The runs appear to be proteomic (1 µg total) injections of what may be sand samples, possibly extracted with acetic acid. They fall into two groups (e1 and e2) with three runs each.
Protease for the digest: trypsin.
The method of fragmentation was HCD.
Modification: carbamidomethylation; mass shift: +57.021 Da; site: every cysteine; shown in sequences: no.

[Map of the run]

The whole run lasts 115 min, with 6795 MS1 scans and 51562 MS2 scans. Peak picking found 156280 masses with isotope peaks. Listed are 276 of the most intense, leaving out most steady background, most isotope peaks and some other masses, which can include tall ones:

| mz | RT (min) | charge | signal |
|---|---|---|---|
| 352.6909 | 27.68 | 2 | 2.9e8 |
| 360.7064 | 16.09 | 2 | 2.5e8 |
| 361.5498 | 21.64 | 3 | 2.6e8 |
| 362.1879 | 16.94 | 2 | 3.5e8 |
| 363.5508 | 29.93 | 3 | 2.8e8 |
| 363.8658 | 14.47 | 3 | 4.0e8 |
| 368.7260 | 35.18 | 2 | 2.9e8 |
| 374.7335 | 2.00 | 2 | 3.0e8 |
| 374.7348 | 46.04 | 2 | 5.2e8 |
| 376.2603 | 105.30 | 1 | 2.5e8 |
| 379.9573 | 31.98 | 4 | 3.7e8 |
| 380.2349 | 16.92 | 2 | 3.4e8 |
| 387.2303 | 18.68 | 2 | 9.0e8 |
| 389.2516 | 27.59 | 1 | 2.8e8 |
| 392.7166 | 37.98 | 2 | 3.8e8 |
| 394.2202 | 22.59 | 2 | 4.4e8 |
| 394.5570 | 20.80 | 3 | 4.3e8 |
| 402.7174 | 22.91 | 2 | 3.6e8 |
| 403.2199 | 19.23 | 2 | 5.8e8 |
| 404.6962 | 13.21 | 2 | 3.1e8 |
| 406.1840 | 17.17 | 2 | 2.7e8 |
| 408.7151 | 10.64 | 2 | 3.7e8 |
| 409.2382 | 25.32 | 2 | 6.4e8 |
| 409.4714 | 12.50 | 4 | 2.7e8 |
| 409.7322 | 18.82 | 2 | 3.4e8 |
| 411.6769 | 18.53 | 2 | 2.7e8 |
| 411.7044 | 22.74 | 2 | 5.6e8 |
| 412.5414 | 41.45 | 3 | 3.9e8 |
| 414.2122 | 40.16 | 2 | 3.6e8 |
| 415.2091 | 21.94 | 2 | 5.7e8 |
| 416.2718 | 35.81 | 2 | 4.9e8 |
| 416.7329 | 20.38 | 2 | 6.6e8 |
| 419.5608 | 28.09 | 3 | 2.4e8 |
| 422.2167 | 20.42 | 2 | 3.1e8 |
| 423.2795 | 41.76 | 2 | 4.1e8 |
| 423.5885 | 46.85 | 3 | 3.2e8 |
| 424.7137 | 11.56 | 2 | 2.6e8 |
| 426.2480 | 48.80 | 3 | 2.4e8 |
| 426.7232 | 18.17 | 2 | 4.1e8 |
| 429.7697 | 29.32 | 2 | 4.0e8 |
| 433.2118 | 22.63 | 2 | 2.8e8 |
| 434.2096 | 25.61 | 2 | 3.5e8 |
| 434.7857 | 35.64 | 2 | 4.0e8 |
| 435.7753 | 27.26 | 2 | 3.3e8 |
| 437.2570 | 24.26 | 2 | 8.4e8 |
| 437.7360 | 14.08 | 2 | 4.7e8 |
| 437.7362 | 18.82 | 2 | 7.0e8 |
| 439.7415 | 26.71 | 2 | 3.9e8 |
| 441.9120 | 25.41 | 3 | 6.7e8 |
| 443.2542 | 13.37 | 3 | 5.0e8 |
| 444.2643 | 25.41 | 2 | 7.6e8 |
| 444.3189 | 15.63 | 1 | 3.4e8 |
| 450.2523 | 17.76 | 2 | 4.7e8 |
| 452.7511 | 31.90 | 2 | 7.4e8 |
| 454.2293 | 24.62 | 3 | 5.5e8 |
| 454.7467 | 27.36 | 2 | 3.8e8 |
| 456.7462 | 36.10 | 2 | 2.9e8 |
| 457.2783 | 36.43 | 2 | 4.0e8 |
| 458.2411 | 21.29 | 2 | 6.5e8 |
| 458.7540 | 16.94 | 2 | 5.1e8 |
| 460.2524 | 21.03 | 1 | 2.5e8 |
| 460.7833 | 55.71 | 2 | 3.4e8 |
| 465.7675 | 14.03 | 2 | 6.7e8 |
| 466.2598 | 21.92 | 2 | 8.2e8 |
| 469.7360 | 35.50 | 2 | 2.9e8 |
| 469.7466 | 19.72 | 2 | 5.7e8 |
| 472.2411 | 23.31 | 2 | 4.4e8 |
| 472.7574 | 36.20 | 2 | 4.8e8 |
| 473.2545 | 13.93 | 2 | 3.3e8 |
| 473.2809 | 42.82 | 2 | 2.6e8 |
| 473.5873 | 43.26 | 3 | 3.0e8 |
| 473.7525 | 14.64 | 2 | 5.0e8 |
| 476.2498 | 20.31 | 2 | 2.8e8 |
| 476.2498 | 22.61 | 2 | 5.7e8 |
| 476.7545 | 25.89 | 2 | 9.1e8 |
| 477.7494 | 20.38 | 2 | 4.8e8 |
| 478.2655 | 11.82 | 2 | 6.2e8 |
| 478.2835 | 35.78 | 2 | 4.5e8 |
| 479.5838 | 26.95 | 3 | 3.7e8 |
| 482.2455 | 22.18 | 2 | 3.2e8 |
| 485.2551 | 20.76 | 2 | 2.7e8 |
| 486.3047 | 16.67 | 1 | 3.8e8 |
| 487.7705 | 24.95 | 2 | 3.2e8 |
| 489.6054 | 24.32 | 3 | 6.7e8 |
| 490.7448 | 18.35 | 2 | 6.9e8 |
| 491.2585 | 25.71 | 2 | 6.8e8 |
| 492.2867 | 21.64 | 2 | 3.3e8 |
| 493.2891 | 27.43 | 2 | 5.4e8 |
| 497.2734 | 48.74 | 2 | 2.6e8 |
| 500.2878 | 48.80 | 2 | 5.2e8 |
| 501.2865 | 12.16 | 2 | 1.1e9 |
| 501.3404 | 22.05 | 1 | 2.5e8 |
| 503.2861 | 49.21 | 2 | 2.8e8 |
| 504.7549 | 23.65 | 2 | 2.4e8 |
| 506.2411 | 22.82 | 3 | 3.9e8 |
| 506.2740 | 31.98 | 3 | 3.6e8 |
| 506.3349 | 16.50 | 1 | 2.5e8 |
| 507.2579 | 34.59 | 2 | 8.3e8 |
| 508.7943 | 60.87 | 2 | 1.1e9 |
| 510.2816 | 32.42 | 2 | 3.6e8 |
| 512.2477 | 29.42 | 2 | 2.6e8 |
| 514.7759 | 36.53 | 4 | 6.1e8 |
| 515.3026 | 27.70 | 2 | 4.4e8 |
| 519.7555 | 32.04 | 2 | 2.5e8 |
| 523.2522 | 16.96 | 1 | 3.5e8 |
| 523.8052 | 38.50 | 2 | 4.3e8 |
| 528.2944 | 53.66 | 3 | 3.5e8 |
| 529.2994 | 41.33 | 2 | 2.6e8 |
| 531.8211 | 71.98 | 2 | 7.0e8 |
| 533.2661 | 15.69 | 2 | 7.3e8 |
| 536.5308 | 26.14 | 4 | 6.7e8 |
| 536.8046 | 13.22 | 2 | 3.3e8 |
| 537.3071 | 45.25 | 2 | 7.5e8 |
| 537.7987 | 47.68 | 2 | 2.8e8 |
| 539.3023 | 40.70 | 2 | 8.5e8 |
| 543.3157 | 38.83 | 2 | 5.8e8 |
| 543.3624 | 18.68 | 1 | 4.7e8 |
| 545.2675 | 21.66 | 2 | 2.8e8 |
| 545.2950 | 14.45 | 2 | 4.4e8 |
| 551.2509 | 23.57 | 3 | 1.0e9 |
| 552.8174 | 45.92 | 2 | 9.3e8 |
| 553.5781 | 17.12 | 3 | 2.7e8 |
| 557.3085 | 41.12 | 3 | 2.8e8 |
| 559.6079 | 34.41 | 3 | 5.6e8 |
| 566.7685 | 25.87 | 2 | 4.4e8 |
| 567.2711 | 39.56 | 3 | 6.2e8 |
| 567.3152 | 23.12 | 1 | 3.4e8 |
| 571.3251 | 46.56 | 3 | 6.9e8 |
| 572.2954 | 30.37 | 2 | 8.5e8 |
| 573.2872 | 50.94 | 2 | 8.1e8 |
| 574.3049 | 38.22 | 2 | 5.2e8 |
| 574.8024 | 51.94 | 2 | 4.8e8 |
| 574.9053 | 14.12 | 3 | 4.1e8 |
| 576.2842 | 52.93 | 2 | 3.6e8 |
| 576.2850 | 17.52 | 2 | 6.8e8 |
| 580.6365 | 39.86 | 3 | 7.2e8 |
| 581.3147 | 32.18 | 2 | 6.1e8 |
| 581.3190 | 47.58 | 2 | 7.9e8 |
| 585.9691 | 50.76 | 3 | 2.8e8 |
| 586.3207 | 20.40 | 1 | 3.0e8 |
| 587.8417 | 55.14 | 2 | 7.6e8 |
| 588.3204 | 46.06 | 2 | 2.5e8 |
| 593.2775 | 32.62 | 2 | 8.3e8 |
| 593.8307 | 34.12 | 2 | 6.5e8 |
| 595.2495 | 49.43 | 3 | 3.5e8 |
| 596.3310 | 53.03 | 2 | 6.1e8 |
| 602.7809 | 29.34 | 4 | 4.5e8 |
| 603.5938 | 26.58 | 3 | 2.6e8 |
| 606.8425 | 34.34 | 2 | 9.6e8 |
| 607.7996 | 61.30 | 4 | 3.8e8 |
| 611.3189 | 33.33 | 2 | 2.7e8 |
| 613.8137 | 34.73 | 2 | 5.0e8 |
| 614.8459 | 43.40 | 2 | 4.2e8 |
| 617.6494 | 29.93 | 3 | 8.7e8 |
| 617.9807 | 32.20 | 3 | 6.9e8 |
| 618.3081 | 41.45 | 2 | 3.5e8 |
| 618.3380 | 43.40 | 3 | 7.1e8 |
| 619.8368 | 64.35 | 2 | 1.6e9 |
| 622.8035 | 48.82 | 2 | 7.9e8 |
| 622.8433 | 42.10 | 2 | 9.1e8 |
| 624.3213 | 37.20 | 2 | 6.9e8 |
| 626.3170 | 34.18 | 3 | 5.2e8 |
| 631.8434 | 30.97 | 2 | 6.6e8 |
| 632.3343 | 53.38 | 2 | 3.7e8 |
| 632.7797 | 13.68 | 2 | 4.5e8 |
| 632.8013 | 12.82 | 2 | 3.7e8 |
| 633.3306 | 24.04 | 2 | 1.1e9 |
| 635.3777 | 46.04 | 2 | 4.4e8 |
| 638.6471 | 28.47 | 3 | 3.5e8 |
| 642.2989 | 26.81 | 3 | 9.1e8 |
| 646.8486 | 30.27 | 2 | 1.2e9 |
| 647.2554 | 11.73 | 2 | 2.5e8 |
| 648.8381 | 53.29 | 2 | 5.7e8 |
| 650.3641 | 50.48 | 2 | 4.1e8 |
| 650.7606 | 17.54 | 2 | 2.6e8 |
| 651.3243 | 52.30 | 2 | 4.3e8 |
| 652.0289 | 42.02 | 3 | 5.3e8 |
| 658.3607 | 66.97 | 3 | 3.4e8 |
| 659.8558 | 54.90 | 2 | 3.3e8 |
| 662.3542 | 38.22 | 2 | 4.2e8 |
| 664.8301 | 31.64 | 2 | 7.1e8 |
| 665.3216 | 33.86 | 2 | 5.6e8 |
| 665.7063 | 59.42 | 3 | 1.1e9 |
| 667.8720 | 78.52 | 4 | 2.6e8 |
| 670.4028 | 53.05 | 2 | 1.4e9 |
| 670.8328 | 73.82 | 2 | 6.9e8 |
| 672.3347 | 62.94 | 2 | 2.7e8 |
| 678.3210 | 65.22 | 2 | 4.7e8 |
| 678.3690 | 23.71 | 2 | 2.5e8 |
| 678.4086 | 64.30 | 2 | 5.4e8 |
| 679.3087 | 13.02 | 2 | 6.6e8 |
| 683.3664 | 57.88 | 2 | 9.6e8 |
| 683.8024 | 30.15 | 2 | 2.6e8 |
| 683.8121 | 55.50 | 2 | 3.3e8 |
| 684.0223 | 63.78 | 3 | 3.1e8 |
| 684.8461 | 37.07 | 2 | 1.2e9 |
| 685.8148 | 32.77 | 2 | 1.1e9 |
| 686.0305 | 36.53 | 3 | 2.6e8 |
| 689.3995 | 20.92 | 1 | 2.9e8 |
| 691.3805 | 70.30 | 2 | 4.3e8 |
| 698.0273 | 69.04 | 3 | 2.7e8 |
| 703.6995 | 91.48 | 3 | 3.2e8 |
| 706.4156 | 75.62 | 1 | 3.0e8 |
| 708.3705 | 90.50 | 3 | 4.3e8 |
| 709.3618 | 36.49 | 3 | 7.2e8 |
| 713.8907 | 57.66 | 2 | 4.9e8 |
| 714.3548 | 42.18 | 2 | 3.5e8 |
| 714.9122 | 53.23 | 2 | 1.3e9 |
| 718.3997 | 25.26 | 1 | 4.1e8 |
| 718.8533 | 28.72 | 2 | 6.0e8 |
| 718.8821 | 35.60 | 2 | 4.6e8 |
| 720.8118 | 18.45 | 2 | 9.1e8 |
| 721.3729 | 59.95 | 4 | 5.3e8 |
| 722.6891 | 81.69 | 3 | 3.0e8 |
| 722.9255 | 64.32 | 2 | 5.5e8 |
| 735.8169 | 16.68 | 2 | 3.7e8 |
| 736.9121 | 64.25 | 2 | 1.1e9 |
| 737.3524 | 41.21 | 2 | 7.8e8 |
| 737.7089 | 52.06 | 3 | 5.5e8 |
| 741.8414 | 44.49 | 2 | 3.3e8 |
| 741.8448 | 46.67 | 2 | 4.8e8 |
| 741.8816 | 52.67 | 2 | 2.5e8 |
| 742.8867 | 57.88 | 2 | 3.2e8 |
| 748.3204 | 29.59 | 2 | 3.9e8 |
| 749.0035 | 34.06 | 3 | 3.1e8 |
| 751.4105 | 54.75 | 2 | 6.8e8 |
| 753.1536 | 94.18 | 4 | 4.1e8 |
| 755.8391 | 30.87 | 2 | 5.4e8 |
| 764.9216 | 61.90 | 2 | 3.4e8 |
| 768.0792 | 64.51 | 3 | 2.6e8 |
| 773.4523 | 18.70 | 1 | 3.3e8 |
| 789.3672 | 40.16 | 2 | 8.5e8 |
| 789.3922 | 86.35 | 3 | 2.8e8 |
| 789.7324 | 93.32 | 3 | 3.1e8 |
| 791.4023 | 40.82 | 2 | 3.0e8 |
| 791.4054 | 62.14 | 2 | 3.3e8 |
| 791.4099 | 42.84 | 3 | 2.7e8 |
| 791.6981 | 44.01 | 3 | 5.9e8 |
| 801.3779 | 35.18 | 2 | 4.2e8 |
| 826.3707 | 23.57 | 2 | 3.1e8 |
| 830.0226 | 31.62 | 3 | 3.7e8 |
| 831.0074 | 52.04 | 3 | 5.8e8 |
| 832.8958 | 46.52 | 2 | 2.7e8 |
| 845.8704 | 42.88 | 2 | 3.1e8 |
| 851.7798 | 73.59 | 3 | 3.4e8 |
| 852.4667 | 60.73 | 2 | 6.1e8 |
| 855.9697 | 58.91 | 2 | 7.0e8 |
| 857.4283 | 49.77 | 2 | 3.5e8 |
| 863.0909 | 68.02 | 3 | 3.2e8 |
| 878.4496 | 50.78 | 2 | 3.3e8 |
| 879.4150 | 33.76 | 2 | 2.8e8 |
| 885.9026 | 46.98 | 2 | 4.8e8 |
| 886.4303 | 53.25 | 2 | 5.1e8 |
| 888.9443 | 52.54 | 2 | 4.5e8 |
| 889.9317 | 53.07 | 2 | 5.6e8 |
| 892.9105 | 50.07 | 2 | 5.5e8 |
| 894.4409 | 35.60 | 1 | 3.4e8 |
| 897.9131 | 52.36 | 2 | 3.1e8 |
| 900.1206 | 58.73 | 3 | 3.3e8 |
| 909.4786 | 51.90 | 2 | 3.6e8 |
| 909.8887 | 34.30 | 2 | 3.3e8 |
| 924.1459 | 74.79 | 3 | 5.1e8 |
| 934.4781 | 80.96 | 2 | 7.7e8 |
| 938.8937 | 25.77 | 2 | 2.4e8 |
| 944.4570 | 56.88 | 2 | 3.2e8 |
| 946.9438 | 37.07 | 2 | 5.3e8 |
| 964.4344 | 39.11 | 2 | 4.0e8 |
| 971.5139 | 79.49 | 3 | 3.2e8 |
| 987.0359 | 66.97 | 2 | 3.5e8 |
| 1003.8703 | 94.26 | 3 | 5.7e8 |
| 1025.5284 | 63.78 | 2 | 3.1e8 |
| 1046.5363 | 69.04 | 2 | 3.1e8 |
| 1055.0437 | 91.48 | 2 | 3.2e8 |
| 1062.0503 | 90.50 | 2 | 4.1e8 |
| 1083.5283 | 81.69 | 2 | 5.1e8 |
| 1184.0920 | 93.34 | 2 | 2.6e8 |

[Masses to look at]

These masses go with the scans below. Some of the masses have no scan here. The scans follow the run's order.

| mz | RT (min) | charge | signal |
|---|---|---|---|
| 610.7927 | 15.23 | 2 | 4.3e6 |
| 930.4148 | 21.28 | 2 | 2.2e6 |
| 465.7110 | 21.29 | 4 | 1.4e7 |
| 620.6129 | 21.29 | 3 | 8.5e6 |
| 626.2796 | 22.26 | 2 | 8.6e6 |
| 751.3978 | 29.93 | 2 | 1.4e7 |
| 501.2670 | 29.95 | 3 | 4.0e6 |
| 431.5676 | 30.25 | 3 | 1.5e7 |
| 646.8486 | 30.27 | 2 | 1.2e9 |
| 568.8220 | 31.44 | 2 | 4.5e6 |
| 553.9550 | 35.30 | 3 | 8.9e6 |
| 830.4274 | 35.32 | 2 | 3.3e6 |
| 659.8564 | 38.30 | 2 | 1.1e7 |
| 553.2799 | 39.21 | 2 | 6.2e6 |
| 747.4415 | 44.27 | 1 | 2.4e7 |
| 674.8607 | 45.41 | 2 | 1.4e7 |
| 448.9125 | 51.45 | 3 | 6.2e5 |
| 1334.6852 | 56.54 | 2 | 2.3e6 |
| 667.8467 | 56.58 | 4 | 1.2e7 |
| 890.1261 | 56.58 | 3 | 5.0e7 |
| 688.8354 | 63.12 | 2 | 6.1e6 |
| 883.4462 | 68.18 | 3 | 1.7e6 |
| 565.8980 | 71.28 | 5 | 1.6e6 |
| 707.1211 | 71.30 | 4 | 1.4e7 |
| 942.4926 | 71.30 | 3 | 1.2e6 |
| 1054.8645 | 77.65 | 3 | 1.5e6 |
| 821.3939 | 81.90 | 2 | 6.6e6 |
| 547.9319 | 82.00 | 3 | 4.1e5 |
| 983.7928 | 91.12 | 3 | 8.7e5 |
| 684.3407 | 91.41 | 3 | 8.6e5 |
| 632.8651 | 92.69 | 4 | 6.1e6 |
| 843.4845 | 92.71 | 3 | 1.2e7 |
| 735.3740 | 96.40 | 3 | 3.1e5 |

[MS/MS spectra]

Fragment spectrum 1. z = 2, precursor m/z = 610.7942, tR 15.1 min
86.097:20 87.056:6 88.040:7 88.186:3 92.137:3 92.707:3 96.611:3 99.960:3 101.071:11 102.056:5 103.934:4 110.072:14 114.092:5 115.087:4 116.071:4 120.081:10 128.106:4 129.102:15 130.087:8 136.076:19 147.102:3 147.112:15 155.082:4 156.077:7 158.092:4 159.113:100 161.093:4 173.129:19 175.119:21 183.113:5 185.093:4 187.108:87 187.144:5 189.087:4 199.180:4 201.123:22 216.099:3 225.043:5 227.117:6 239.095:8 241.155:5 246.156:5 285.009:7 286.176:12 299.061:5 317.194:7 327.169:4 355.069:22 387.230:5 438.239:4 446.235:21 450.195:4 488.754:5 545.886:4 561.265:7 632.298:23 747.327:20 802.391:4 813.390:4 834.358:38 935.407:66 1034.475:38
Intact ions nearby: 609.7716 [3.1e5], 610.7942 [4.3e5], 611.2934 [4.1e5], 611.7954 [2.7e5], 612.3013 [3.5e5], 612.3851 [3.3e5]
Ions assigned:
175.119: y1+
246.156: y2+
317.194: y3+
446.235: y4+
561.265: y5+
632.298: y6+
747.327: y7+
834.358: y8+
935.407: y9+
1034.475: y10+
187.108: b2+
286.176: b3+
158.092: y1-NH3+
159.113: a2+
161.093: internal-TS-CO
173.129: internal-VT-CO
183.113: internal-VT-H2O
189.087: internal-TS
201.123: internal-VT
88.040: immonium D
102.056: immonium E
Candidate: SVVTSDADEAAR
Reliability: 99%
Other candidates: none in contention

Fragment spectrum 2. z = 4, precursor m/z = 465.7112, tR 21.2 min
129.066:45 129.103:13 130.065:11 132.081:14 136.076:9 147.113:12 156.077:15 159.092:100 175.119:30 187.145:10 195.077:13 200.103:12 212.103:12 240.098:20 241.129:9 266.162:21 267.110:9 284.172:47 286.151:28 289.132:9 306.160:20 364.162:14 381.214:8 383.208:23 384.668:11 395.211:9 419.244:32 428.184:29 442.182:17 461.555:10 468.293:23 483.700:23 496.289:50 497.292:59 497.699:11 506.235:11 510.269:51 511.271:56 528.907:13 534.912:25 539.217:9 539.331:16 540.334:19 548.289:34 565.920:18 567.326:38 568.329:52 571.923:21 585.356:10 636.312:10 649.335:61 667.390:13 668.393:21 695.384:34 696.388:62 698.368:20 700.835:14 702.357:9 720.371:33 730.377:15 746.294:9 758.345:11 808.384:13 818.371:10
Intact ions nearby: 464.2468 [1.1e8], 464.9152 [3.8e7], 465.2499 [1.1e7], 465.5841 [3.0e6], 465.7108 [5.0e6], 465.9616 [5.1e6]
Ions assigned:
175.119: y1+
306.160: y2+
419.244: y3+
548.289: y4+
649.335: y5+
720.371: y6+
636.312: y10++
700.835: y11++
758.345: y12++
534.912: y13+++
289.132: y2-NH3+
702.357: y6-H2O+
240.098: b2-H2O+
Candidate: EQSDEEREHATELMR
Reliability: 99%
Other candidates: none in contention
Probably mixed in: REPLAQWPEHK [z=3] - y1+ 147.113, y2+ 284.172, b2+ 286.151, b4+ 496.289, y4+ 510.269, b5+ 567.326, b6+ 695.384

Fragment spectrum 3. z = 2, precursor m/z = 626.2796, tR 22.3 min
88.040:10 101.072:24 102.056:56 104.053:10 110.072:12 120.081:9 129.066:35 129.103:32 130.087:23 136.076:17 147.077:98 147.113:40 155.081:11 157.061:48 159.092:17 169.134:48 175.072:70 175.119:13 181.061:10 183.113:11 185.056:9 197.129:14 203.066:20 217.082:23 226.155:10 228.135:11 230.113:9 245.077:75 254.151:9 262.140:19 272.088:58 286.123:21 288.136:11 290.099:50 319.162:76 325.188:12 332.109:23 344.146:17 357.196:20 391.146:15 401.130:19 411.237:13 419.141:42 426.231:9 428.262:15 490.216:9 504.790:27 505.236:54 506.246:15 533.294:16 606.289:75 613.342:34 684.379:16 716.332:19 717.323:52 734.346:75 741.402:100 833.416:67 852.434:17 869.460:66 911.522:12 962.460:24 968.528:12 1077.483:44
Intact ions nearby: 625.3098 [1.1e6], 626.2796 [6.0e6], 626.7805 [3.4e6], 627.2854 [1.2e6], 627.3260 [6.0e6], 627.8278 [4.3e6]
Ions assigned:
147.113: y1+
262.140: y2+
319.162: y3+
505.236: y4+
606.289: y5+
734.346: y6+
833.416: y7+
962.460: y8+
1077.483: y9+
175.072: b2+
290.099: b3+
419.141: b4+
129.103: y1-H2O+
130.087: y1-NH3+
716.332: y6-H2O+
717.323: y6-NH3+
157.061: b2-H2O+
272.088: b3-H2O+
401.130: b4-H2O+
147.077: a2+
391.146: a4+
185.056: internal-SD-H2O
203.066: internal-SD
217.082: internal-DE-CO
228.135: internal-VQ
230.113: internal-QT
245.077: internal-DE
288.136: internal-TW
332.109: internal-SDE
344.146: internal-DEV
88.040: immonium D
101.072: immonium Q
102.056: immonium E
159.092: immonium W
Candidate: SSDEVQTWGDK
Reliability: 99%
Other candidates: none in contention

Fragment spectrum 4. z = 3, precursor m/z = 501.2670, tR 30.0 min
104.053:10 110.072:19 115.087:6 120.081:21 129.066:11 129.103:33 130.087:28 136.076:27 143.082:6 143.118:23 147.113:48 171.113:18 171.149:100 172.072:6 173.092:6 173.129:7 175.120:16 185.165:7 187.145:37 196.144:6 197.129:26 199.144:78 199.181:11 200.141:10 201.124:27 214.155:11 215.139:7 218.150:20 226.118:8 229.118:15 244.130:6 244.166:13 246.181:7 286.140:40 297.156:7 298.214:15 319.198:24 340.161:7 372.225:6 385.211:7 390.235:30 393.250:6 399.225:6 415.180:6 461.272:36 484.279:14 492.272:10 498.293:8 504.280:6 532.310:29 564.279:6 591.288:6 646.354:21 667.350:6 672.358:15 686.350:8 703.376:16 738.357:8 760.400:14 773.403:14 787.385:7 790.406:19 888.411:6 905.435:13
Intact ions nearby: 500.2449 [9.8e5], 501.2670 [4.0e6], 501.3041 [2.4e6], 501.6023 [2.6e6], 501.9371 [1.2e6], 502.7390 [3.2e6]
Ions assigned:
147.113: y1+
218.150: y2+
319.198: y3+
390.235: y4+
461.272: y5+
532.310: y6+
646.354: y7+
703.376: y8+
790.406: y9+
905.435: y10+
199.144: b2+
298.214: b3+
484.279: b5+
129.103: y1-H2O+
130.087: y1-NH3+
200.141: y2-H2O+
201.124: y2-NH3+
372.225: y4-H2O+
686.350: y8-NH3+
888.411: y10-NH3+
171.149: a2+
115.087: internal-AA-CO
143.082: internal-AA
143.118: internal-VA-CO
171.113: internal-VA
172.072: internal-GN
173.092: internal-AT
226.118: internal-AAT-H2O
229.118: internal-DL
244.130: internal-AAT
286.140: internal-VAD
385.211: internal-VVAD
399.225: internal-VADL
Candidate: VVVADLDSGNAAATAK
Reliability: 99%
Other candidates: none in contention

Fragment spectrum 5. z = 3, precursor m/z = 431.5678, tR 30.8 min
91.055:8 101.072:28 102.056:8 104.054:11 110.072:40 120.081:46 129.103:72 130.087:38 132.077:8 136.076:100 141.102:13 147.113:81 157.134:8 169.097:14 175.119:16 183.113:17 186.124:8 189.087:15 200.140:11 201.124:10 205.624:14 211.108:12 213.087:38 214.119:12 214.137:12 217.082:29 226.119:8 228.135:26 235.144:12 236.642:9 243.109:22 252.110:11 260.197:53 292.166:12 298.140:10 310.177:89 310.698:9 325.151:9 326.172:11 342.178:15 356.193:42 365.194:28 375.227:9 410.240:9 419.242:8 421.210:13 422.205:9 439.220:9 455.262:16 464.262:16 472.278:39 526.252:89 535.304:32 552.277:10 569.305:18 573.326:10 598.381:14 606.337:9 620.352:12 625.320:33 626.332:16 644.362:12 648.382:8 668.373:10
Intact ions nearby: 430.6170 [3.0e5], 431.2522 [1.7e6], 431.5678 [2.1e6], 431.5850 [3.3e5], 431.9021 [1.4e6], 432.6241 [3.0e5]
Ions assigned:
147.113: y1+
310.177: y2+
439.220: y3+
526.252: y4+
625.320: y5+
228.135: b2+
356.193: b3+
455.262: b4+
569.305: b5+
668.373: b6+
129.103: y1-H2O+
130.087: y1-NH3+
292.166: y2-H2O+
421.210: y3-H2O+
211.108: b2-NH3+
552.277: b5-NH3+
200.140: a2+
186.124: internal-VN-CO
189.087: internal-SE-CO
214.119: internal-VN
217.082: internal-SE
243.109: internal-NQ
342.178: internal-NQV
101.072: immonium Q
102.056: immonium E
136.076: immonium Y
Candidate: LNQVNVVSEYK
Reliability: 99%
Other candidates: none in contention
Probably mixed in: LNHVAIATPDLK [z=3] - y2+ 260.197, b3+ 365.194, y3+ 375.227, b4+ 464.262, y4+ 472.278, y5+ 573.326, y6+ 644.362, b6+ 648.382

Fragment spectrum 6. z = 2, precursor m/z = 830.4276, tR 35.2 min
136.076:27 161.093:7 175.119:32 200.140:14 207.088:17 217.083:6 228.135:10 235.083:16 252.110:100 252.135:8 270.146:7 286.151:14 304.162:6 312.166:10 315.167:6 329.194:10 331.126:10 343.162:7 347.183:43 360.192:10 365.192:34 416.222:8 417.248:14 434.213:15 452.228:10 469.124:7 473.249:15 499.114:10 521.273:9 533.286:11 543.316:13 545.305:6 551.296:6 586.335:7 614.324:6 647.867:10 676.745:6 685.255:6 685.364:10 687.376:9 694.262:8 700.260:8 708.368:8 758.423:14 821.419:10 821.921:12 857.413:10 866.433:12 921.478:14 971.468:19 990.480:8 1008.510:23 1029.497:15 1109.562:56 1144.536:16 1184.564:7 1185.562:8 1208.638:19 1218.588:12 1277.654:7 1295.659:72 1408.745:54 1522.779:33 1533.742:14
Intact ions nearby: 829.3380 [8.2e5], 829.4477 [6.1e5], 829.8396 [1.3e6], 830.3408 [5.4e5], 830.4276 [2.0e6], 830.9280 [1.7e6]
Ions assigned:
175.119: y1+
329.194: y3+
416.222: y4+
473.249: y5+
586.335: y6+
687.376: y7+
758.423: y8+
921.478: y9+
1008.510: y10+
1109.562: y11+
1208.638: y12+
1295.659: y13+
1408.745: y14+
1522.779: y15+
252.110: b2+
365.192: b3+
452.228: b4+
551.296: b5+
312.166: y3-NH3+
1277.654: y13-H2O+
235.083: b2-NH3+
347.183: b3-H2O+
434.213: b4-H2O+
533.286: b5-H2O+
821.419: parent-H2O++
821.921: parent-NH3++
200.140: internal-NI-CO
228.135: internal-NI
315.167: internal-NIS
136.076: immonium Y
Candidate: HNISVTSYATLGSPGR
Reliability: 99%
Other candidates: none in contention

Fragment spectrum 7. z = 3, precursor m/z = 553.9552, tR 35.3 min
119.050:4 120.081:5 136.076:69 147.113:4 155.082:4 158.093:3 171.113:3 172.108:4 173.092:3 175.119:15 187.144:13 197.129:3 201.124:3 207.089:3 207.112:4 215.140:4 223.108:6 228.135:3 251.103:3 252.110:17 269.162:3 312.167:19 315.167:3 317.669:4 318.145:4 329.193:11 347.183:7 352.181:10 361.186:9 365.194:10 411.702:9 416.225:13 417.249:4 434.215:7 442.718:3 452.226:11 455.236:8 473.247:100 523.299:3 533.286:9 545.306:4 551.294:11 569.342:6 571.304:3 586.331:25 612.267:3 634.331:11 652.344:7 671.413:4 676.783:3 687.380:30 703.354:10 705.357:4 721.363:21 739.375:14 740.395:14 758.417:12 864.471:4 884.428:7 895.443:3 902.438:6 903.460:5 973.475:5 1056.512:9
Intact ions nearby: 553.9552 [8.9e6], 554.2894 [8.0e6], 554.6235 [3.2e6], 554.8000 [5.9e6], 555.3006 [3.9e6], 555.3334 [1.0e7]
The same neutral mass as scan 6, in a different charge state and at about the same time. Shared peaks include scan 6's b5+, y1+, y3+, y4+, y5+, y6+, y7+ and y8+.
Ions assigned:
175.119: y1+
329.193: y3+
416.225: y4+
473.247: y5+
586.331: y6+
687.380: y7+
758.417: y8+
252.110: b2+
365.194: b3+
452.226: b4+
551.294: b5+
652.344: b6+
739.375: b7+
902.438: b8+
973.475: b9+
158.093: y1-NH3+
312.167: y3-NH3+
455.236: y5-H2O+
347.183: b3-H2O+
434.215: b4-H2O+
533.286: b5-H2O+
634.331: b6-H2O+
317.669: b6-H2O++
721.363: b7-H2O+
361.186: b7-H2O++
884.428: b8-H2O+
442.718: b8-H2O++
1056.512: b10-H2O+
523.299: a5+
155.082: internal-PG
171.113: internal-LG
173.092: internal-AT
187.144: internal-TL-CO
197.129: internal-TL-H2O
201.124: internal-IS
215.140: internal-TL
223.108: internal-SY-CO
228.135: internal-NI
251.103: internal-SY
315.167: internal-NIS
136.076: immonium Y
Candidate: HNISVTSYATLGSPGR
Reliability: 99%
Other candidates: none in contention

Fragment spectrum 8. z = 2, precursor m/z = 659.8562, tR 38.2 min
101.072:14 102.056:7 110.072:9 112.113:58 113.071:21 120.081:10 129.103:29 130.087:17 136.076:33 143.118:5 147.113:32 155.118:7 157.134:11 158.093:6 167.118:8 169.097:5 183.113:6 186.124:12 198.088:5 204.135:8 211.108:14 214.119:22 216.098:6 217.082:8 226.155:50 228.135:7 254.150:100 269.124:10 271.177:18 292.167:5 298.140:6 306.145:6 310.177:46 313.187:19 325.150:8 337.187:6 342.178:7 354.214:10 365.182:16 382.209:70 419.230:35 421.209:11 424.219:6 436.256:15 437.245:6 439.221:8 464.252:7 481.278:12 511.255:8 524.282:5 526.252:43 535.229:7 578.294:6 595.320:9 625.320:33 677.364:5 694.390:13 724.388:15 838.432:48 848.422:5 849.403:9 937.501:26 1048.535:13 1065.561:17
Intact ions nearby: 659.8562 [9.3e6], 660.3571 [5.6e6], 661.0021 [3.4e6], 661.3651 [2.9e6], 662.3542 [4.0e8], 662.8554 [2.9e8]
Relative to scan 5, this peptide measures about 26.02 Da heavier. The peaks in common include scan 5's y1+, y2+, y3+, y4+ and y5+. Shifted by that mass: scan 5's b2+ to 254.150, b3+ to 382.209, b4+ to 481.278, b5+ to 595.320, b6+ to 694.390.
Ions assigned:
147.113: y1+
310.177: y2+
439.221: y3+
526.252: y4+
625.320: y5+
724.388: y6+
838.432: y7+
937.501: y8+
1065.561: y9+
254.150: b2+
382.209: b3+
481.278: b4+
595.320: b5+
694.390: b6+
129.103: y1-H2O+
130.087: y1-NH3+
292.167: y2-H2O+
421.209: y3-H2O+
1048.535: y9-NH3+
524.282: y9-H2O++
365.182: b3-NH3+
464.252: b4-NH3+
578.294: b5-NH3+
677.364: b6-NH3+
112.113: a1+
226.155: a2+
354.214: a3+
186.124: internal-VN-CO
214.119: internal-VN
217.082: internal-SE
228.135: internal-QV
313.187: internal-VNV
342.178: internal-NQV
101.072: immonium Q
102.056: immonium E
136.076: immonium Y
Candidate: [Delta:H(2)C(2)]-LNQVNVVSEYK
Reliability: 65%
Other candidates: none of these (confidence 35%)

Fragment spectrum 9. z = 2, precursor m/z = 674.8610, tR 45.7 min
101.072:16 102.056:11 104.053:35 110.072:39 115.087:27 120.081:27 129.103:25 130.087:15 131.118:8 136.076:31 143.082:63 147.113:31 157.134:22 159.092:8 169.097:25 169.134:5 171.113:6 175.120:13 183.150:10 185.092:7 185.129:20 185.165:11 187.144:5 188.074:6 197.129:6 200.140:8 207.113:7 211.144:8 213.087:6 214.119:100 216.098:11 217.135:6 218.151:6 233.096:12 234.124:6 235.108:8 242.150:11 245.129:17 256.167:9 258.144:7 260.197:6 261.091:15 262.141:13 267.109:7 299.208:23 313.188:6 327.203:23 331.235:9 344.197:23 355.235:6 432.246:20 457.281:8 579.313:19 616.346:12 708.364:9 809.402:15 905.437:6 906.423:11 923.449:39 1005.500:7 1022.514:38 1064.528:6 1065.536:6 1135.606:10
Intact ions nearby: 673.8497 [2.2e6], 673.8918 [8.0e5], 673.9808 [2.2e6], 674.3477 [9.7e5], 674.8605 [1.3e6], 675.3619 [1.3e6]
Ions assigned:
147.113: y1+
262.141: y2+
432.246: y4+
579.313: y5+
708.364: y6+
809.402: y7+
923.449: y8+
1022.514: y9+
1135.606: y10+
143.082: b2+
214.119: b3+
327.203: b4+
129.103: y1-H2O+
130.087: y1-NH3+
905.437: y8-H2O+
906.423: y8-NH3+
1005.500: y9-NH3+
115.087: a2+
299.208: a4+
157.134: internal-AL-CO
171.113: internal-GL
185.129: internal-AL
216.098: internal-NT
256.167: internal-AAL
355.235: internal-AALV
102.056: immonium E
120.081: immonium F
Candidate: AAALVNTEFGLDK
Reliability: 99%
Other candidates: none in contention

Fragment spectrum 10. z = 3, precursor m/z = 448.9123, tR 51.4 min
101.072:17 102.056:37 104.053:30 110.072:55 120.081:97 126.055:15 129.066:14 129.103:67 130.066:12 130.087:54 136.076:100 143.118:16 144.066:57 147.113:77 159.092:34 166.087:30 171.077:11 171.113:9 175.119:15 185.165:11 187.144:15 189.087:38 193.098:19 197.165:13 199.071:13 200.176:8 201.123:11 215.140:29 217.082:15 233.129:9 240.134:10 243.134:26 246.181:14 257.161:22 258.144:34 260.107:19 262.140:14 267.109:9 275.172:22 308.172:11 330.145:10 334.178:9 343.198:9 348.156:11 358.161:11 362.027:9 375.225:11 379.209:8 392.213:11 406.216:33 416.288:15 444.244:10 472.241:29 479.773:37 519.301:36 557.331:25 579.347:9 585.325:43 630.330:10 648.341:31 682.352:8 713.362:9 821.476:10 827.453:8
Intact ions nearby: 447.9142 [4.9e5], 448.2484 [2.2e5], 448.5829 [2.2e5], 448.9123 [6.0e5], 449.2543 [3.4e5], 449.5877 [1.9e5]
Ions assigned:
147.113: y1+
246.181: y2+
416.288: y4+
579.347: y5+
821.476: y7+
479.773: y8++
217.082: b2+
129.103: y1-H2O+
130.087: y1-NH3+
199.071: b2-H2O+
189.087: a2+
308.172: internal-AVH
334.178: internal-LYG
102.056: immonium E
110.072: immonium H
136.076: immonium Y
Candidate: DTAVHELYGLVK
Reliability: 99%
Other candidates: none in contention

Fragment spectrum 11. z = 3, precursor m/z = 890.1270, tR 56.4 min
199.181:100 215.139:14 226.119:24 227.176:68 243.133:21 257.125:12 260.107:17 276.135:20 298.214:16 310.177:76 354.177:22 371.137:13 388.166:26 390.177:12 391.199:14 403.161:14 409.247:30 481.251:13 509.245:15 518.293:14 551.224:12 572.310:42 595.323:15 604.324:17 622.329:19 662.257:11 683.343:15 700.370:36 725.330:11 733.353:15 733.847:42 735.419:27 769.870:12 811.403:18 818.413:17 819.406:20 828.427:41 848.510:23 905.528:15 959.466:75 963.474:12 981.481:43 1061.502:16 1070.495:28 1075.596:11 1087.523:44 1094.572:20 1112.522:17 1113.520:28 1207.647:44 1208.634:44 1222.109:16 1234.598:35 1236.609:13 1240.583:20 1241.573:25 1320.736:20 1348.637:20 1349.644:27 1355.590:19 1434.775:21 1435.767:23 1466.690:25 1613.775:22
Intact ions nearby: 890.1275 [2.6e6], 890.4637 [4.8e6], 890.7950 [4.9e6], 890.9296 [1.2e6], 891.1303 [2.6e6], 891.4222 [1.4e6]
Ions assigned:
310.177: y2+
409.247: y3+
572.310: y4+
700.370: y5+
828.427: y6+
959.466: y7+
1087.523: y8+
1234.598: y9+
1348.637: y10+
227.176: b2+
298.214: b3+
735.419: b7+
848.510: b8+
905.528: b9+
1207.647: b12+
604.324: b12++
1320.736: b13+
1434.775: b14+
683.343: y5-NH3+
811.403: y6-NH3+
1070.495: y8-NH3+
1075.596: b11-H2O+
595.323: b12-H2O++
199.181: a2+
257.125: internal-QQ
260.107: internal-QM
276.135: internal-FQ
388.166: internal-QMQ
390.177: internal-NFQ
391.199: internal-QYV
1349.644: y10+ isotope
1435.767: b14+ isotope
Candidate: LLATQAHLGSTNLNFQMQQYVYK
Reliability: 99%
Other candidates: none in contention
Probably mixed in: LEAPQQMYWNTELR [z=2] - b2+ 243.133, y4+ 518.293, y6+ 818.413, y7+ 981.481, y8+ 1112.522, y9+ 1240.583

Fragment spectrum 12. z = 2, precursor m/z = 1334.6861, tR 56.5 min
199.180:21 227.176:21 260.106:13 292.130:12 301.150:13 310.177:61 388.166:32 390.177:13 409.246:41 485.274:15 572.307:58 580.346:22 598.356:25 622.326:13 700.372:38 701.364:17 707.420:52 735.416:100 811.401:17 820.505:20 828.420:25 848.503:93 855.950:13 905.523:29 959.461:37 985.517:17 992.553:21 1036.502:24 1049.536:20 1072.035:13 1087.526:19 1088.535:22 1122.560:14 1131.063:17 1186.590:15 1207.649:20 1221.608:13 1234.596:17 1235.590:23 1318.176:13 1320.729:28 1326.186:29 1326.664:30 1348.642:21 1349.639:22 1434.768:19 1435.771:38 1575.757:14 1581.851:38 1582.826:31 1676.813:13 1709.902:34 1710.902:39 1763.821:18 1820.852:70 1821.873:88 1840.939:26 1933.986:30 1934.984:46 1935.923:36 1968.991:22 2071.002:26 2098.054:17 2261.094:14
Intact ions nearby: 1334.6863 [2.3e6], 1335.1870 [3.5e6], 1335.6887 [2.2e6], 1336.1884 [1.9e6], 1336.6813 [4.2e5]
The same neutral mass as scan 11, at another charge and at about the same time. Recurring here: scan 11's y3+, y4+, y5+, y6+, y7+, y8+, y9+ and y10+.
Ions assigned:
310.177: y2+
409.246: y3+
572.307: y4+
700.372: y5+
828.420: y6+
959.461: y7+
1087.526: y8+
1234.596: y9+
1348.642: y10+
1575.757: y12+
1676.813: y13+
1763.821: y14+
1820.852: y15+
1933.986: y16+
2071.002: y17+
1221.608: y21++
227.176: b2+
598.356: b6+
735.416: b7+
848.503: b8+
905.523: b9+
992.553: b10+
1207.649: b12+
1320.729: b13+
1434.768: b14+
1581.851: b15+
1709.902: b16+
1840.939: b17+
1968.991: b18+
811.401: y6-NH3+
580.346: b6-H2O+
199.180: a2+
707.420: a7+
820.505: a8+
1326.186: parent-NH3++
260.106: internal-QM
292.130: internal-QY
301.150: internal-ATQ
388.166: internal-QMQ
390.177: internal-NFQ
1088.535: y8+ isotope
1235.590: y9+ isotope
1349.639: y10+ isotope
1710.902: b16+ isotope
1934.984: y16+ isotope
Candidate: LLATQAHLGSTNLNFQMQQYVYK
Reliability: 99%
Other candidates: none in contention

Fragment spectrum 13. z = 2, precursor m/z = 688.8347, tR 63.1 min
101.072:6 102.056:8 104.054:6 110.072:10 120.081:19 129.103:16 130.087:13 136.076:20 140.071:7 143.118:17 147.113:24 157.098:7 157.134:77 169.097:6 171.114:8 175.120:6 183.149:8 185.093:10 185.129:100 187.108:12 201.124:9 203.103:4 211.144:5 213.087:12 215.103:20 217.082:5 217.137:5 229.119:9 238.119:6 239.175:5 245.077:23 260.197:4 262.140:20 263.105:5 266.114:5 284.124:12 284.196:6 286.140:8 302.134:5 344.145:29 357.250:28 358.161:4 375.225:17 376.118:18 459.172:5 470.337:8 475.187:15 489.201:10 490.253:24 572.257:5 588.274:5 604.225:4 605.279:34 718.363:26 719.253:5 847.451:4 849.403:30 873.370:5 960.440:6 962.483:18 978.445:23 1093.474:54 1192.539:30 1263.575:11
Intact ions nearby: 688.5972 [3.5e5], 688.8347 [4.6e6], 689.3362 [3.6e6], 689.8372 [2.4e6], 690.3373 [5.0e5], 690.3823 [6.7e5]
Ions assigned:
147.113: y1+
262.140: y2+
375.225: y3+
490.253: y4+
605.279: y5+
718.363: y6+
849.403: y7+
978.445: y8+
1093.474: y9+
1192.539: y10+
1263.575: y11+
185.129: b2+
284.196: b3+
129.103: y1-H2O+
130.087: y1-NH3+
960.440: y8-H2O+
157.134: a2+
143.118: internal-AV-CO
171.114: internal-AV
187.108: internal-VD-CO
201.124: internal-ID-CO
215.103: internal-VD
217.082: internal-DE-CO
229.119: internal-ID
245.077: internal-DE
286.140: internal-AVD
344.145: internal-VDE
376.118: internal-DEM
459.172: internal-DDLD
475.187: internal-VDEM
489.201: internal-DEMI
102.056: immonium E
104.054: immonium M
Candidate: LAVDEMIDDLDK
Reliability: 99%
Other candidates: none in contention
Probably mixed in: ETALDDFDLPIK [z=2] - y2+ 260.197, b3+ 302.134, y3+ 357.250, y4+ 470.337, y8+ 962.483

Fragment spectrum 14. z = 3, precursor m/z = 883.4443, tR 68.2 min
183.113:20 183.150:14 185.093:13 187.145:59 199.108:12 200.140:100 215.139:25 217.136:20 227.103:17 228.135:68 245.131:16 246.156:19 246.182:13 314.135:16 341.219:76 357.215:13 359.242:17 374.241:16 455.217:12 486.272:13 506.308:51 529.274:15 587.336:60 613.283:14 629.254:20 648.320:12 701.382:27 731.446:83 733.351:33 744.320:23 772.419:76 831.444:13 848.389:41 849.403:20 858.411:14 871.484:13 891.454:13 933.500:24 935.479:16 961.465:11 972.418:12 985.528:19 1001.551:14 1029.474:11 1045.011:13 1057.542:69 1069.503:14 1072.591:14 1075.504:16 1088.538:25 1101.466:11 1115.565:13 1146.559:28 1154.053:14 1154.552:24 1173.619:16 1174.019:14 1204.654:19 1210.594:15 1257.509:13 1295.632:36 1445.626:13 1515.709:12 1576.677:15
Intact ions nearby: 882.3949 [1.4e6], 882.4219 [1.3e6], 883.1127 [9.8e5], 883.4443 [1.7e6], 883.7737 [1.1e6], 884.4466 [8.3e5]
Ions assigned:
246.182: y2+
374.241: y3+
731.446: y6+
933.500: y8+
1204.654: y11+
891.454: y16++
1045.011: y19++
1088.538: y20++
1154.053: y21++
1210.594: y22++
228.135: b2+
341.219: b3+
357.215: y3-NH3+
848.389: b8-H2O+
849.403: b16-NH3++
200.140: a2+
314.135: internal-SPE
486.272: internal-PFLQ
1154.552: y21++ isotope
Candidate: NLLMSGYSPEHDVTGISDPFLQVK picked at isotope +1
Reliability: 90%
Other candidates: none in contention

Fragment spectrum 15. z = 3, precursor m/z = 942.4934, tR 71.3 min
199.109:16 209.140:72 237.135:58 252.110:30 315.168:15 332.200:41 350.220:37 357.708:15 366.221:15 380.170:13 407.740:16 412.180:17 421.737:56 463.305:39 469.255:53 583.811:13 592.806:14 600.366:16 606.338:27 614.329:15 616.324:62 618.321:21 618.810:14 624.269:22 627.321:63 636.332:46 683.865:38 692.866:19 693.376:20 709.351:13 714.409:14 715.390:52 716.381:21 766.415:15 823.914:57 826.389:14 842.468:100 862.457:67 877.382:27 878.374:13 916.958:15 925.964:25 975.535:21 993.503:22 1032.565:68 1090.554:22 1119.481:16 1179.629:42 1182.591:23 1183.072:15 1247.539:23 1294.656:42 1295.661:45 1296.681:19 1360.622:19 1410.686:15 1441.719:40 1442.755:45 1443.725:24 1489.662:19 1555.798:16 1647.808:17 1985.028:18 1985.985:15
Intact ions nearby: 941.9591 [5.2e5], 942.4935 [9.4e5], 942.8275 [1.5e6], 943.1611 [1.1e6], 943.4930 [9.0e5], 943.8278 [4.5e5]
Ions assigned:
469.255: y4+
616.324: y5+
715.390: y6+
862.457: y7+
975.535: y8+
1032.565: y9+
1179.629: y10+
1294.656: y11+
1441.719: y12+
237.135: b2+
350.220: b3+
463.305: b4+
600.366: b5+
714.409: b6+
357.708: b6++
842.468: b7+
421.737: b7++
592.806: b11++
636.332: b12++
692.866: b13++
766.415: b14++
823.914: b15++
925.964: b17++
315.168: y3-NH3+
583.811: b11-H2O++
627.321: b12-H2O++
683.865: b13-H2O++
916.958: b17-H2O++
1295.661: b23-H2O++
209.140: a2+
199.109: internal-PT
252.110: internal-HN
380.170: internal-HNQ
Candidate: HVLIHNQPTSGSLFDFGLFVFHNAK
Reliability: 99%
Other candidates: none in contention

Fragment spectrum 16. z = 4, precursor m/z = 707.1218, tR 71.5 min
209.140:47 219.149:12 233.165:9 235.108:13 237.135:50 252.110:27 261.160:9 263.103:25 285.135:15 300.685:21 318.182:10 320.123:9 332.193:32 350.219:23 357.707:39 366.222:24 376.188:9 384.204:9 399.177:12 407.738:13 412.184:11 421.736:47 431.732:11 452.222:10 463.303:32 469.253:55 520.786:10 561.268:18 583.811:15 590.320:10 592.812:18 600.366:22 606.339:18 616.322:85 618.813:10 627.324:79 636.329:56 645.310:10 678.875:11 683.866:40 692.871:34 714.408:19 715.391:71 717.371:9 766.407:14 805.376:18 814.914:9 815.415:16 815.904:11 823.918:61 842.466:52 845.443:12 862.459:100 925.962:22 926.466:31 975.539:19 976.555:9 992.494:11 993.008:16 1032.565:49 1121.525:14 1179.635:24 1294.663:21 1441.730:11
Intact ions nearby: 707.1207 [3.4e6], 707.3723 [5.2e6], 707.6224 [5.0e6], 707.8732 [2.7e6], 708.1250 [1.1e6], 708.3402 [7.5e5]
The same neutral mass as scan 15, at another charge and at about the same time. Shared peaks include that scan's y5+, y6+, y7+, y8+, y9+, y10+, y11+ and y12+.
Ions assigned:
332.193: y3+
469.253: y4+
616.322: y5+
715.391: y6+
862.459: y7+
431.732: y7++
975.539: y8+
1032.565: y9+
1179.635: y10+
590.320: y10++
1294.663: y11+
1441.730: y12+
237.135: b2+
350.219: b3+
463.303: b4+
600.366: b5+
300.685: b5++
714.408: b6+
357.707: b6++
842.466: b7+
421.736: b7++
520.786: b9++
592.812: b11++
636.329: b12++
692.871: b13++
766.407: b14++
823.918: b15++
925.962: b17++
452.222: y4-NH3+
583.811: b11-H2O++
627.324: b12-H2O++
683.866: b13-H2O++
814.914: b15-H2O++
209.140: a2+
233.165: internal-LF-CO
235.108: internal-FD-CO
252.110: internal-HN
261.160: internal-LF
263.103: internal-FD
285.135: internal-FH
318.182: internal-FGL
320.123: internal-DFG
376.188: internal-LFD
384.204: internal-VFH
399.177: internal-FHN
815.415: b15-H2O++ isotope
926.466: b17++ isotope
Candidate: HVLIHNQPTSGSLFDFGLFVFHNAK
Reliability: 99%
Other candidates: none in contention

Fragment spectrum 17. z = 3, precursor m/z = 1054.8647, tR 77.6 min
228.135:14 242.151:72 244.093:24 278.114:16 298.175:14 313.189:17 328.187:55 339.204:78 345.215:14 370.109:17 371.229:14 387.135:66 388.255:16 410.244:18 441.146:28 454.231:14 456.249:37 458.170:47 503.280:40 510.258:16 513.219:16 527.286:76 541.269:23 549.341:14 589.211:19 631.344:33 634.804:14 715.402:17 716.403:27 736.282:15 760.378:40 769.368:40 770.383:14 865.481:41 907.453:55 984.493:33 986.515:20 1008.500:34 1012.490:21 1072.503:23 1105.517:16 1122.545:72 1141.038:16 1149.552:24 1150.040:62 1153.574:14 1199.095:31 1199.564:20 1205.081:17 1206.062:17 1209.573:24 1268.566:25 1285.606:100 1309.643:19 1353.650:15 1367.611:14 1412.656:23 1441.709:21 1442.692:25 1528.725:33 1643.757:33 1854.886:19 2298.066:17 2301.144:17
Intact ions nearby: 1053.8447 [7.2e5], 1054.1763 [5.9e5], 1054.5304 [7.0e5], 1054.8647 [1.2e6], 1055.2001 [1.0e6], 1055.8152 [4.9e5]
Ions assigned:
388.255: y3+
503.280: y4+
631.344: y5+
760.378: y6+
907.453: y7+
454.231: y7++
1008.500: y8+
1122.545: y9+
1285.606: y10+
1441.709: y12+
1528.725: y13+
1643.757: y14+
1353.650: y24++
328.187: b3+
456.249: b4+
527.286: b5+
865.481: b8+
371.229: y3-NH3+
1105.517: y9-NH3+
1268.566: y10-NH3+
634.804: y10-NH3++
1309.643: y23-NH3++
510.258: b5-NH3+
228.135: internal-NL
242.151: internal-LQ
244.093: internal-EN
278.114: internal-YN
298.175: internal-PLS
313.189: internal-LQA
339.204: internal-PLQ
549.341: internal-PLQPL
Candidate: DVLQAPLQPLSENLDSGVYNTFEQDQIK picked at isotope +1
Reliability: 90%
Other candidates: DVLQAPLQPLSEN[Deamidated]LDSGVYNTFEQDQIK (confidence 5%)
The 1 Da shift has two readings: isotope or deamidation.

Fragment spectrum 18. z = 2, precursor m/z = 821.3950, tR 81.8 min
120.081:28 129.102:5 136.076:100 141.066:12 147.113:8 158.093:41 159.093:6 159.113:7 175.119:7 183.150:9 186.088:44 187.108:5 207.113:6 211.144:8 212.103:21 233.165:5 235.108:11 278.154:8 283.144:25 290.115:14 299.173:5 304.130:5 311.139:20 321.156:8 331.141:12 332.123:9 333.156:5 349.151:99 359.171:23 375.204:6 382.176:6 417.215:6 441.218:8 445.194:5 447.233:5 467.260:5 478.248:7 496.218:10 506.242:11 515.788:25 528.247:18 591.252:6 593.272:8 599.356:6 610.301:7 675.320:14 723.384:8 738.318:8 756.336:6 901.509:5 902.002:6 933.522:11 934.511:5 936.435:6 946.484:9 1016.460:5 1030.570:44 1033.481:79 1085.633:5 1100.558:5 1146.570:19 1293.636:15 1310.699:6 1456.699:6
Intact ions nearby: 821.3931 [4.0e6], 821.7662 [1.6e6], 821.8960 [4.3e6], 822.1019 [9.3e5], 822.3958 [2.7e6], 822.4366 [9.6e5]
Ions assigned:
147.113: y1+
278.154: y2+
441.218: y3+
528.247: y4+
675.320: y5+
936.435: y7+
1033.481: y8+
1146.570: y9+
1293.636: y10+
1456.699: y11+
186.088: b2+
349.151: b3+
496.218: b4+
129.102: y1-H2O+
1016.460: y8-NH3+
331.141: b3-H2O+
332.123: b3-NH3+
158.093: a2+
321.156: a3+
183.150: internal-LP-CO
207.113: internal-AY-CO
211.144: internal-LP
212.103: internal-PN
235.108: internal-AY
283.144: internal-YF-CO
311.139: internal-YF
359.171: internal-PNF
382.176: internal-AYF
506.242: internal-PNFF
593.272: internal-PNFFS
756.336: internal-PNFFSY
120.081: immonium F
136.076: immonium Y
Candidate: NAYFLPNFFSYMK
Reliability: 99%
Other candidates: none in contention

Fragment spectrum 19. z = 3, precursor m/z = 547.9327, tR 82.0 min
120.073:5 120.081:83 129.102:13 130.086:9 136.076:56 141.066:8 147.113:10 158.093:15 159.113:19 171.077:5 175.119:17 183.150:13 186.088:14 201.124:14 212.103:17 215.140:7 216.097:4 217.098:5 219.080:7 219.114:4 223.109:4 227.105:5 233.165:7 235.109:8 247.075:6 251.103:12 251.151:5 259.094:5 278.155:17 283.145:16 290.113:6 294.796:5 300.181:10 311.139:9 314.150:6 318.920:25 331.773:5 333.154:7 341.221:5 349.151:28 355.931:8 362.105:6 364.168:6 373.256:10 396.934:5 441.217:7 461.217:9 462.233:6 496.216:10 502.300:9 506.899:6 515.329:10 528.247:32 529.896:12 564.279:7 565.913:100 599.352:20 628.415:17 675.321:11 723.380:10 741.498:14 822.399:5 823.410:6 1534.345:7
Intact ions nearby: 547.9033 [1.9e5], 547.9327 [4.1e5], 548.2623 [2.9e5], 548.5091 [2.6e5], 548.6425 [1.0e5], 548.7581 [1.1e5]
The same neutral mass as scan 18, in a different charge state and at about the same time. Shared peaks include scan 18's b2+, b3+, b4+, y1+, y2+, y3+, y4+ and y5+.
Ions assigned:
147.113: y1+
278.155: y2+
441.217: y3+
528.247: y4+
675.321: y5+
822.399: y6+
186.088: b2+
349.151: b3+
496.216: b4+
129.102: y1-H2O+
130.086: y1-NH3+
158.093: a2+
120.081: immonium F
136.076: immonium Y
Candidate: NAYFLPNFFSYMK
Reliability: 99%
Other candidates: none in contention

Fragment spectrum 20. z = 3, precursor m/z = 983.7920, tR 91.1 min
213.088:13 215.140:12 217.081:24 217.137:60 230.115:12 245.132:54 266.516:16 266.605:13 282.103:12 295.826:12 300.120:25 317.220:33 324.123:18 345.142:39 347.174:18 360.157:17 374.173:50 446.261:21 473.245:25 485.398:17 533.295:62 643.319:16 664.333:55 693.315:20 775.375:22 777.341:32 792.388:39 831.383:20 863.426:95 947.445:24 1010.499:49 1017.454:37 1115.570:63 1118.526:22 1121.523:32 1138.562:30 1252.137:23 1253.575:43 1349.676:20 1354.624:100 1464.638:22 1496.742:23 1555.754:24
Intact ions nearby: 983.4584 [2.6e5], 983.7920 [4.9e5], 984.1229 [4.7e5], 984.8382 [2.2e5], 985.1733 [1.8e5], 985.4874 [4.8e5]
Ions assigned:
317.220: y3+
446.261: y4+
533.295: y5+
664.333: y6+
792.388: y7+
863.426: y8+
1010.499: y9+
1138.562: y10+
1253.575: y11+
1354.624: y12+
245.132: b2+
374.173: b3+
473.245: b4+
831.383: b8+
1017.454: b10+
775.375: y7-NH3+
1121.523: y10-NH3+
217.137: a2+
215.140: internal-IT
217.081: internal-ES
230.115: internal-TGA
345.142: internal-TDQ
360.157: internal-MEV
Candidate: LMEVETGADAFTESITDQFAQMSEGLK picked at isotope +1
Reliability: 99%
Other candidates: none in contention

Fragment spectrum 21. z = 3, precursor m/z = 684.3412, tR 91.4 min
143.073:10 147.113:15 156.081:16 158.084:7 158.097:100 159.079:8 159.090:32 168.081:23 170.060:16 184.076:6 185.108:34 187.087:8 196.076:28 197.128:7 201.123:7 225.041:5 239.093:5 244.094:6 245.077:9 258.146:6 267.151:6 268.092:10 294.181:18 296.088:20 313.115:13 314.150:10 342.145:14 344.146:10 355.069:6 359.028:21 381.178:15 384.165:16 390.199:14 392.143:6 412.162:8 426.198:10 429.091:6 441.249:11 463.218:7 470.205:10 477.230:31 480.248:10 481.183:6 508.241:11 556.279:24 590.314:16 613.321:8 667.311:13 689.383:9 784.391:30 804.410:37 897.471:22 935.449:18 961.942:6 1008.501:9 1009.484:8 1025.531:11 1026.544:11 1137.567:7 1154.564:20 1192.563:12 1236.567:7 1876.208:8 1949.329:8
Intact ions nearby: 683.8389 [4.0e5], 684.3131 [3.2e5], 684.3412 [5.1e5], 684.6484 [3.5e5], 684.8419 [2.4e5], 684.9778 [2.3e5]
Ions assigned: none
Candidate: not identified
Several fragments fit a peptide of similar m/z: EGGWSAVQDWMDVLSGGEK [z=3] - y1+ 147.113, b3+ 244.094, y4+ 390.199, y5+ 477.230, y6+ 590.314, y7+ 689.383, y8+ 804.410, y9+ 935.449

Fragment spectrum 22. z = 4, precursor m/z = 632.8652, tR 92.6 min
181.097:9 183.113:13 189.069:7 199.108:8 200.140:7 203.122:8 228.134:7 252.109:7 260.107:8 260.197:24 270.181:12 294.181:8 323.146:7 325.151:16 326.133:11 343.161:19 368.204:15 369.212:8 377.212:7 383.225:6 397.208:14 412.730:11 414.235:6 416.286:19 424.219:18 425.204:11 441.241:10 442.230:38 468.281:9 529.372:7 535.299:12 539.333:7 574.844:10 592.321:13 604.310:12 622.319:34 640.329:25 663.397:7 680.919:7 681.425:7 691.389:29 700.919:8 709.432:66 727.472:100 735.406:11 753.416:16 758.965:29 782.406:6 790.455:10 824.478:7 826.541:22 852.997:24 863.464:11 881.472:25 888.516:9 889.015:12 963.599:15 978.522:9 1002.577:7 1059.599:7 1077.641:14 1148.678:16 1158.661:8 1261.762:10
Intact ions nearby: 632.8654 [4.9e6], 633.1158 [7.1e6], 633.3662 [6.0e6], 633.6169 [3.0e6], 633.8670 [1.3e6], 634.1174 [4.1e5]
Ions assigned:
260.197: y2+
416.286: y4+
529.372: y5+
727.472: y7+
826.541: y8+
963.599: y9+
1077.641: y10+
1148.678: y11+
574.844: y11++
1261.762: y12+
680.919: y13++
709.432: y14++
758.965: y15++
824.478: y16++
852.997: y17++
888.516: y18++
228.134: b2+
343.161: b3+
442.230: b4+
640.329: b6+
753.416: b7+
881.472: b9+
700.919: y14-NH3++
325.151: b3-H2O+
326.133: b3-NH3+
424.219: b4-H2O+
425.204: b4-NH3+
622.319: b6-H2O+
735.406: b7-H2O+
863.464: b9-H2O+
200.140: a2+
414.235: a4+
181.097: internal-PT-H2O
189.069: internal-GM
199.108: internal-PT
252.109: internal-NH
260.107: internal-AGM
270.181: internal-GVL
323.146: internal-ANH
369.212: internal-PTIG
468.281: internal-PTIGV
681.425: y13++ isotope
889.015: y18++ isotope
Candidate: QVDVPTLAGMVGVLANHVPTIGVLK
Reliability: 99%
Other candidates: none in contention

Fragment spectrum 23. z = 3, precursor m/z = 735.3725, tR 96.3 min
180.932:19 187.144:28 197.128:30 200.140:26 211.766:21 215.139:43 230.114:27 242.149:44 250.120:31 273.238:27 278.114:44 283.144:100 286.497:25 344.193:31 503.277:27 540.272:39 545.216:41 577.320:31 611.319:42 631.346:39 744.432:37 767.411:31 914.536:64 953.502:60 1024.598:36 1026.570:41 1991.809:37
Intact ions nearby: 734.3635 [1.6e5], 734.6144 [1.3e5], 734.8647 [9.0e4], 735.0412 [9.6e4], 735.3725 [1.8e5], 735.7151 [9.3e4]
Ions assigned:
503.277: y4+
631.346: y5+
744.432: y6+
914.536: y8+
278.114: b2+
1024.598: y9-H2O+
250.120: a2+
Candidate: NYEYYDSLLQGIIQELNK picked at isotope +1
Reliability: 90%
Other candidates: none in contention

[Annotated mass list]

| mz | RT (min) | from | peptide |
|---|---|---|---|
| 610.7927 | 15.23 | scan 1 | SVVTSDADEAAR |
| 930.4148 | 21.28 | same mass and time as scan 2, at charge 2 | EQSDEEREHATELMR |
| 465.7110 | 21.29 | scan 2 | EQSDEEREHATELMR |
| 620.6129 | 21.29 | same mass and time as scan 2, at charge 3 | EQSDEEREHATELMR |
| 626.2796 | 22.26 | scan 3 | SSDEVQTWGDK |
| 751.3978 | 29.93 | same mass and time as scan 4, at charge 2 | VVVADLDSGNAAATAK |
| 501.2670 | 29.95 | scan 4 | VVVADLDSGNAAATAK |
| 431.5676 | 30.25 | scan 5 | LNQVNVVSEYK |
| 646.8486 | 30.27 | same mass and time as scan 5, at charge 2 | LNQVNVVSEYK |
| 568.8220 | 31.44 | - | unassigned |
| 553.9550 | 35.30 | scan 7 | HNISVTSYATLGSPGR |
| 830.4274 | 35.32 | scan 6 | HNISVTSYATLGSPGR |
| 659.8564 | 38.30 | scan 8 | [Delta:H(2)C(2)]-LNQVNVVSEYK (uncertain) |
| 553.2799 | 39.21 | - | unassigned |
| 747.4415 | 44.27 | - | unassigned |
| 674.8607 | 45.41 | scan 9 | AAALVNTEFGLDK |
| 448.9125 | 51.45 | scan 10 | DTAVHELYGLVK |
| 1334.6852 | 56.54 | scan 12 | LLATQAHLGSTNLNFQMQQYVYK |
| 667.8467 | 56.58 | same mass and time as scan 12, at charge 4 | LLATQAHLGSTNLNFQMQQYVYK |
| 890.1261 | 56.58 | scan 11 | LLATQAHLGSTNLNFQMQQYVYK |
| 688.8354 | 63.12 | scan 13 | LAVDEMIDDLDK |
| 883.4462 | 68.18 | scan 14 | NLLMSGYSPEHDVTGISDPFLQVK picked at isotope +1 |
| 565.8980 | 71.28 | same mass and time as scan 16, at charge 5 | HVLIHNQPTSGSLFDFGLFVFHNAK |
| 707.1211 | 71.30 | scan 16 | HVLIHNQPTSGSLFDFGLFVFHNAK |
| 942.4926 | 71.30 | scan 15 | HVLIHNQPTSGSLFDFGLFVFHNAK |
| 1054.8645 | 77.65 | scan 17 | DVLQAPLQPLSENLDSGVYNTFEQDQIK picked at isotope +1 |
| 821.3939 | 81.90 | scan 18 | NAYFLPNFFSYMK |
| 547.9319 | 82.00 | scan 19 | NAYFLPNFFSYMK |
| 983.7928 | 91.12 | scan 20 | LMEVETGADAFTESITDQFAQMSEGLK picked at isotope +1 |
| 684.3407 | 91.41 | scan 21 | unassigned |
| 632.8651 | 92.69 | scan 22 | QVDVPTLAGMVGVLANHVPTIGVLK |
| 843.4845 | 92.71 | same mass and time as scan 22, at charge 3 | QVDVPTLAGMVGVLANHVPTIGVLK |
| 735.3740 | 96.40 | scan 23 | NYEYYDSLLQGIIQELNK picked at isotope +1 |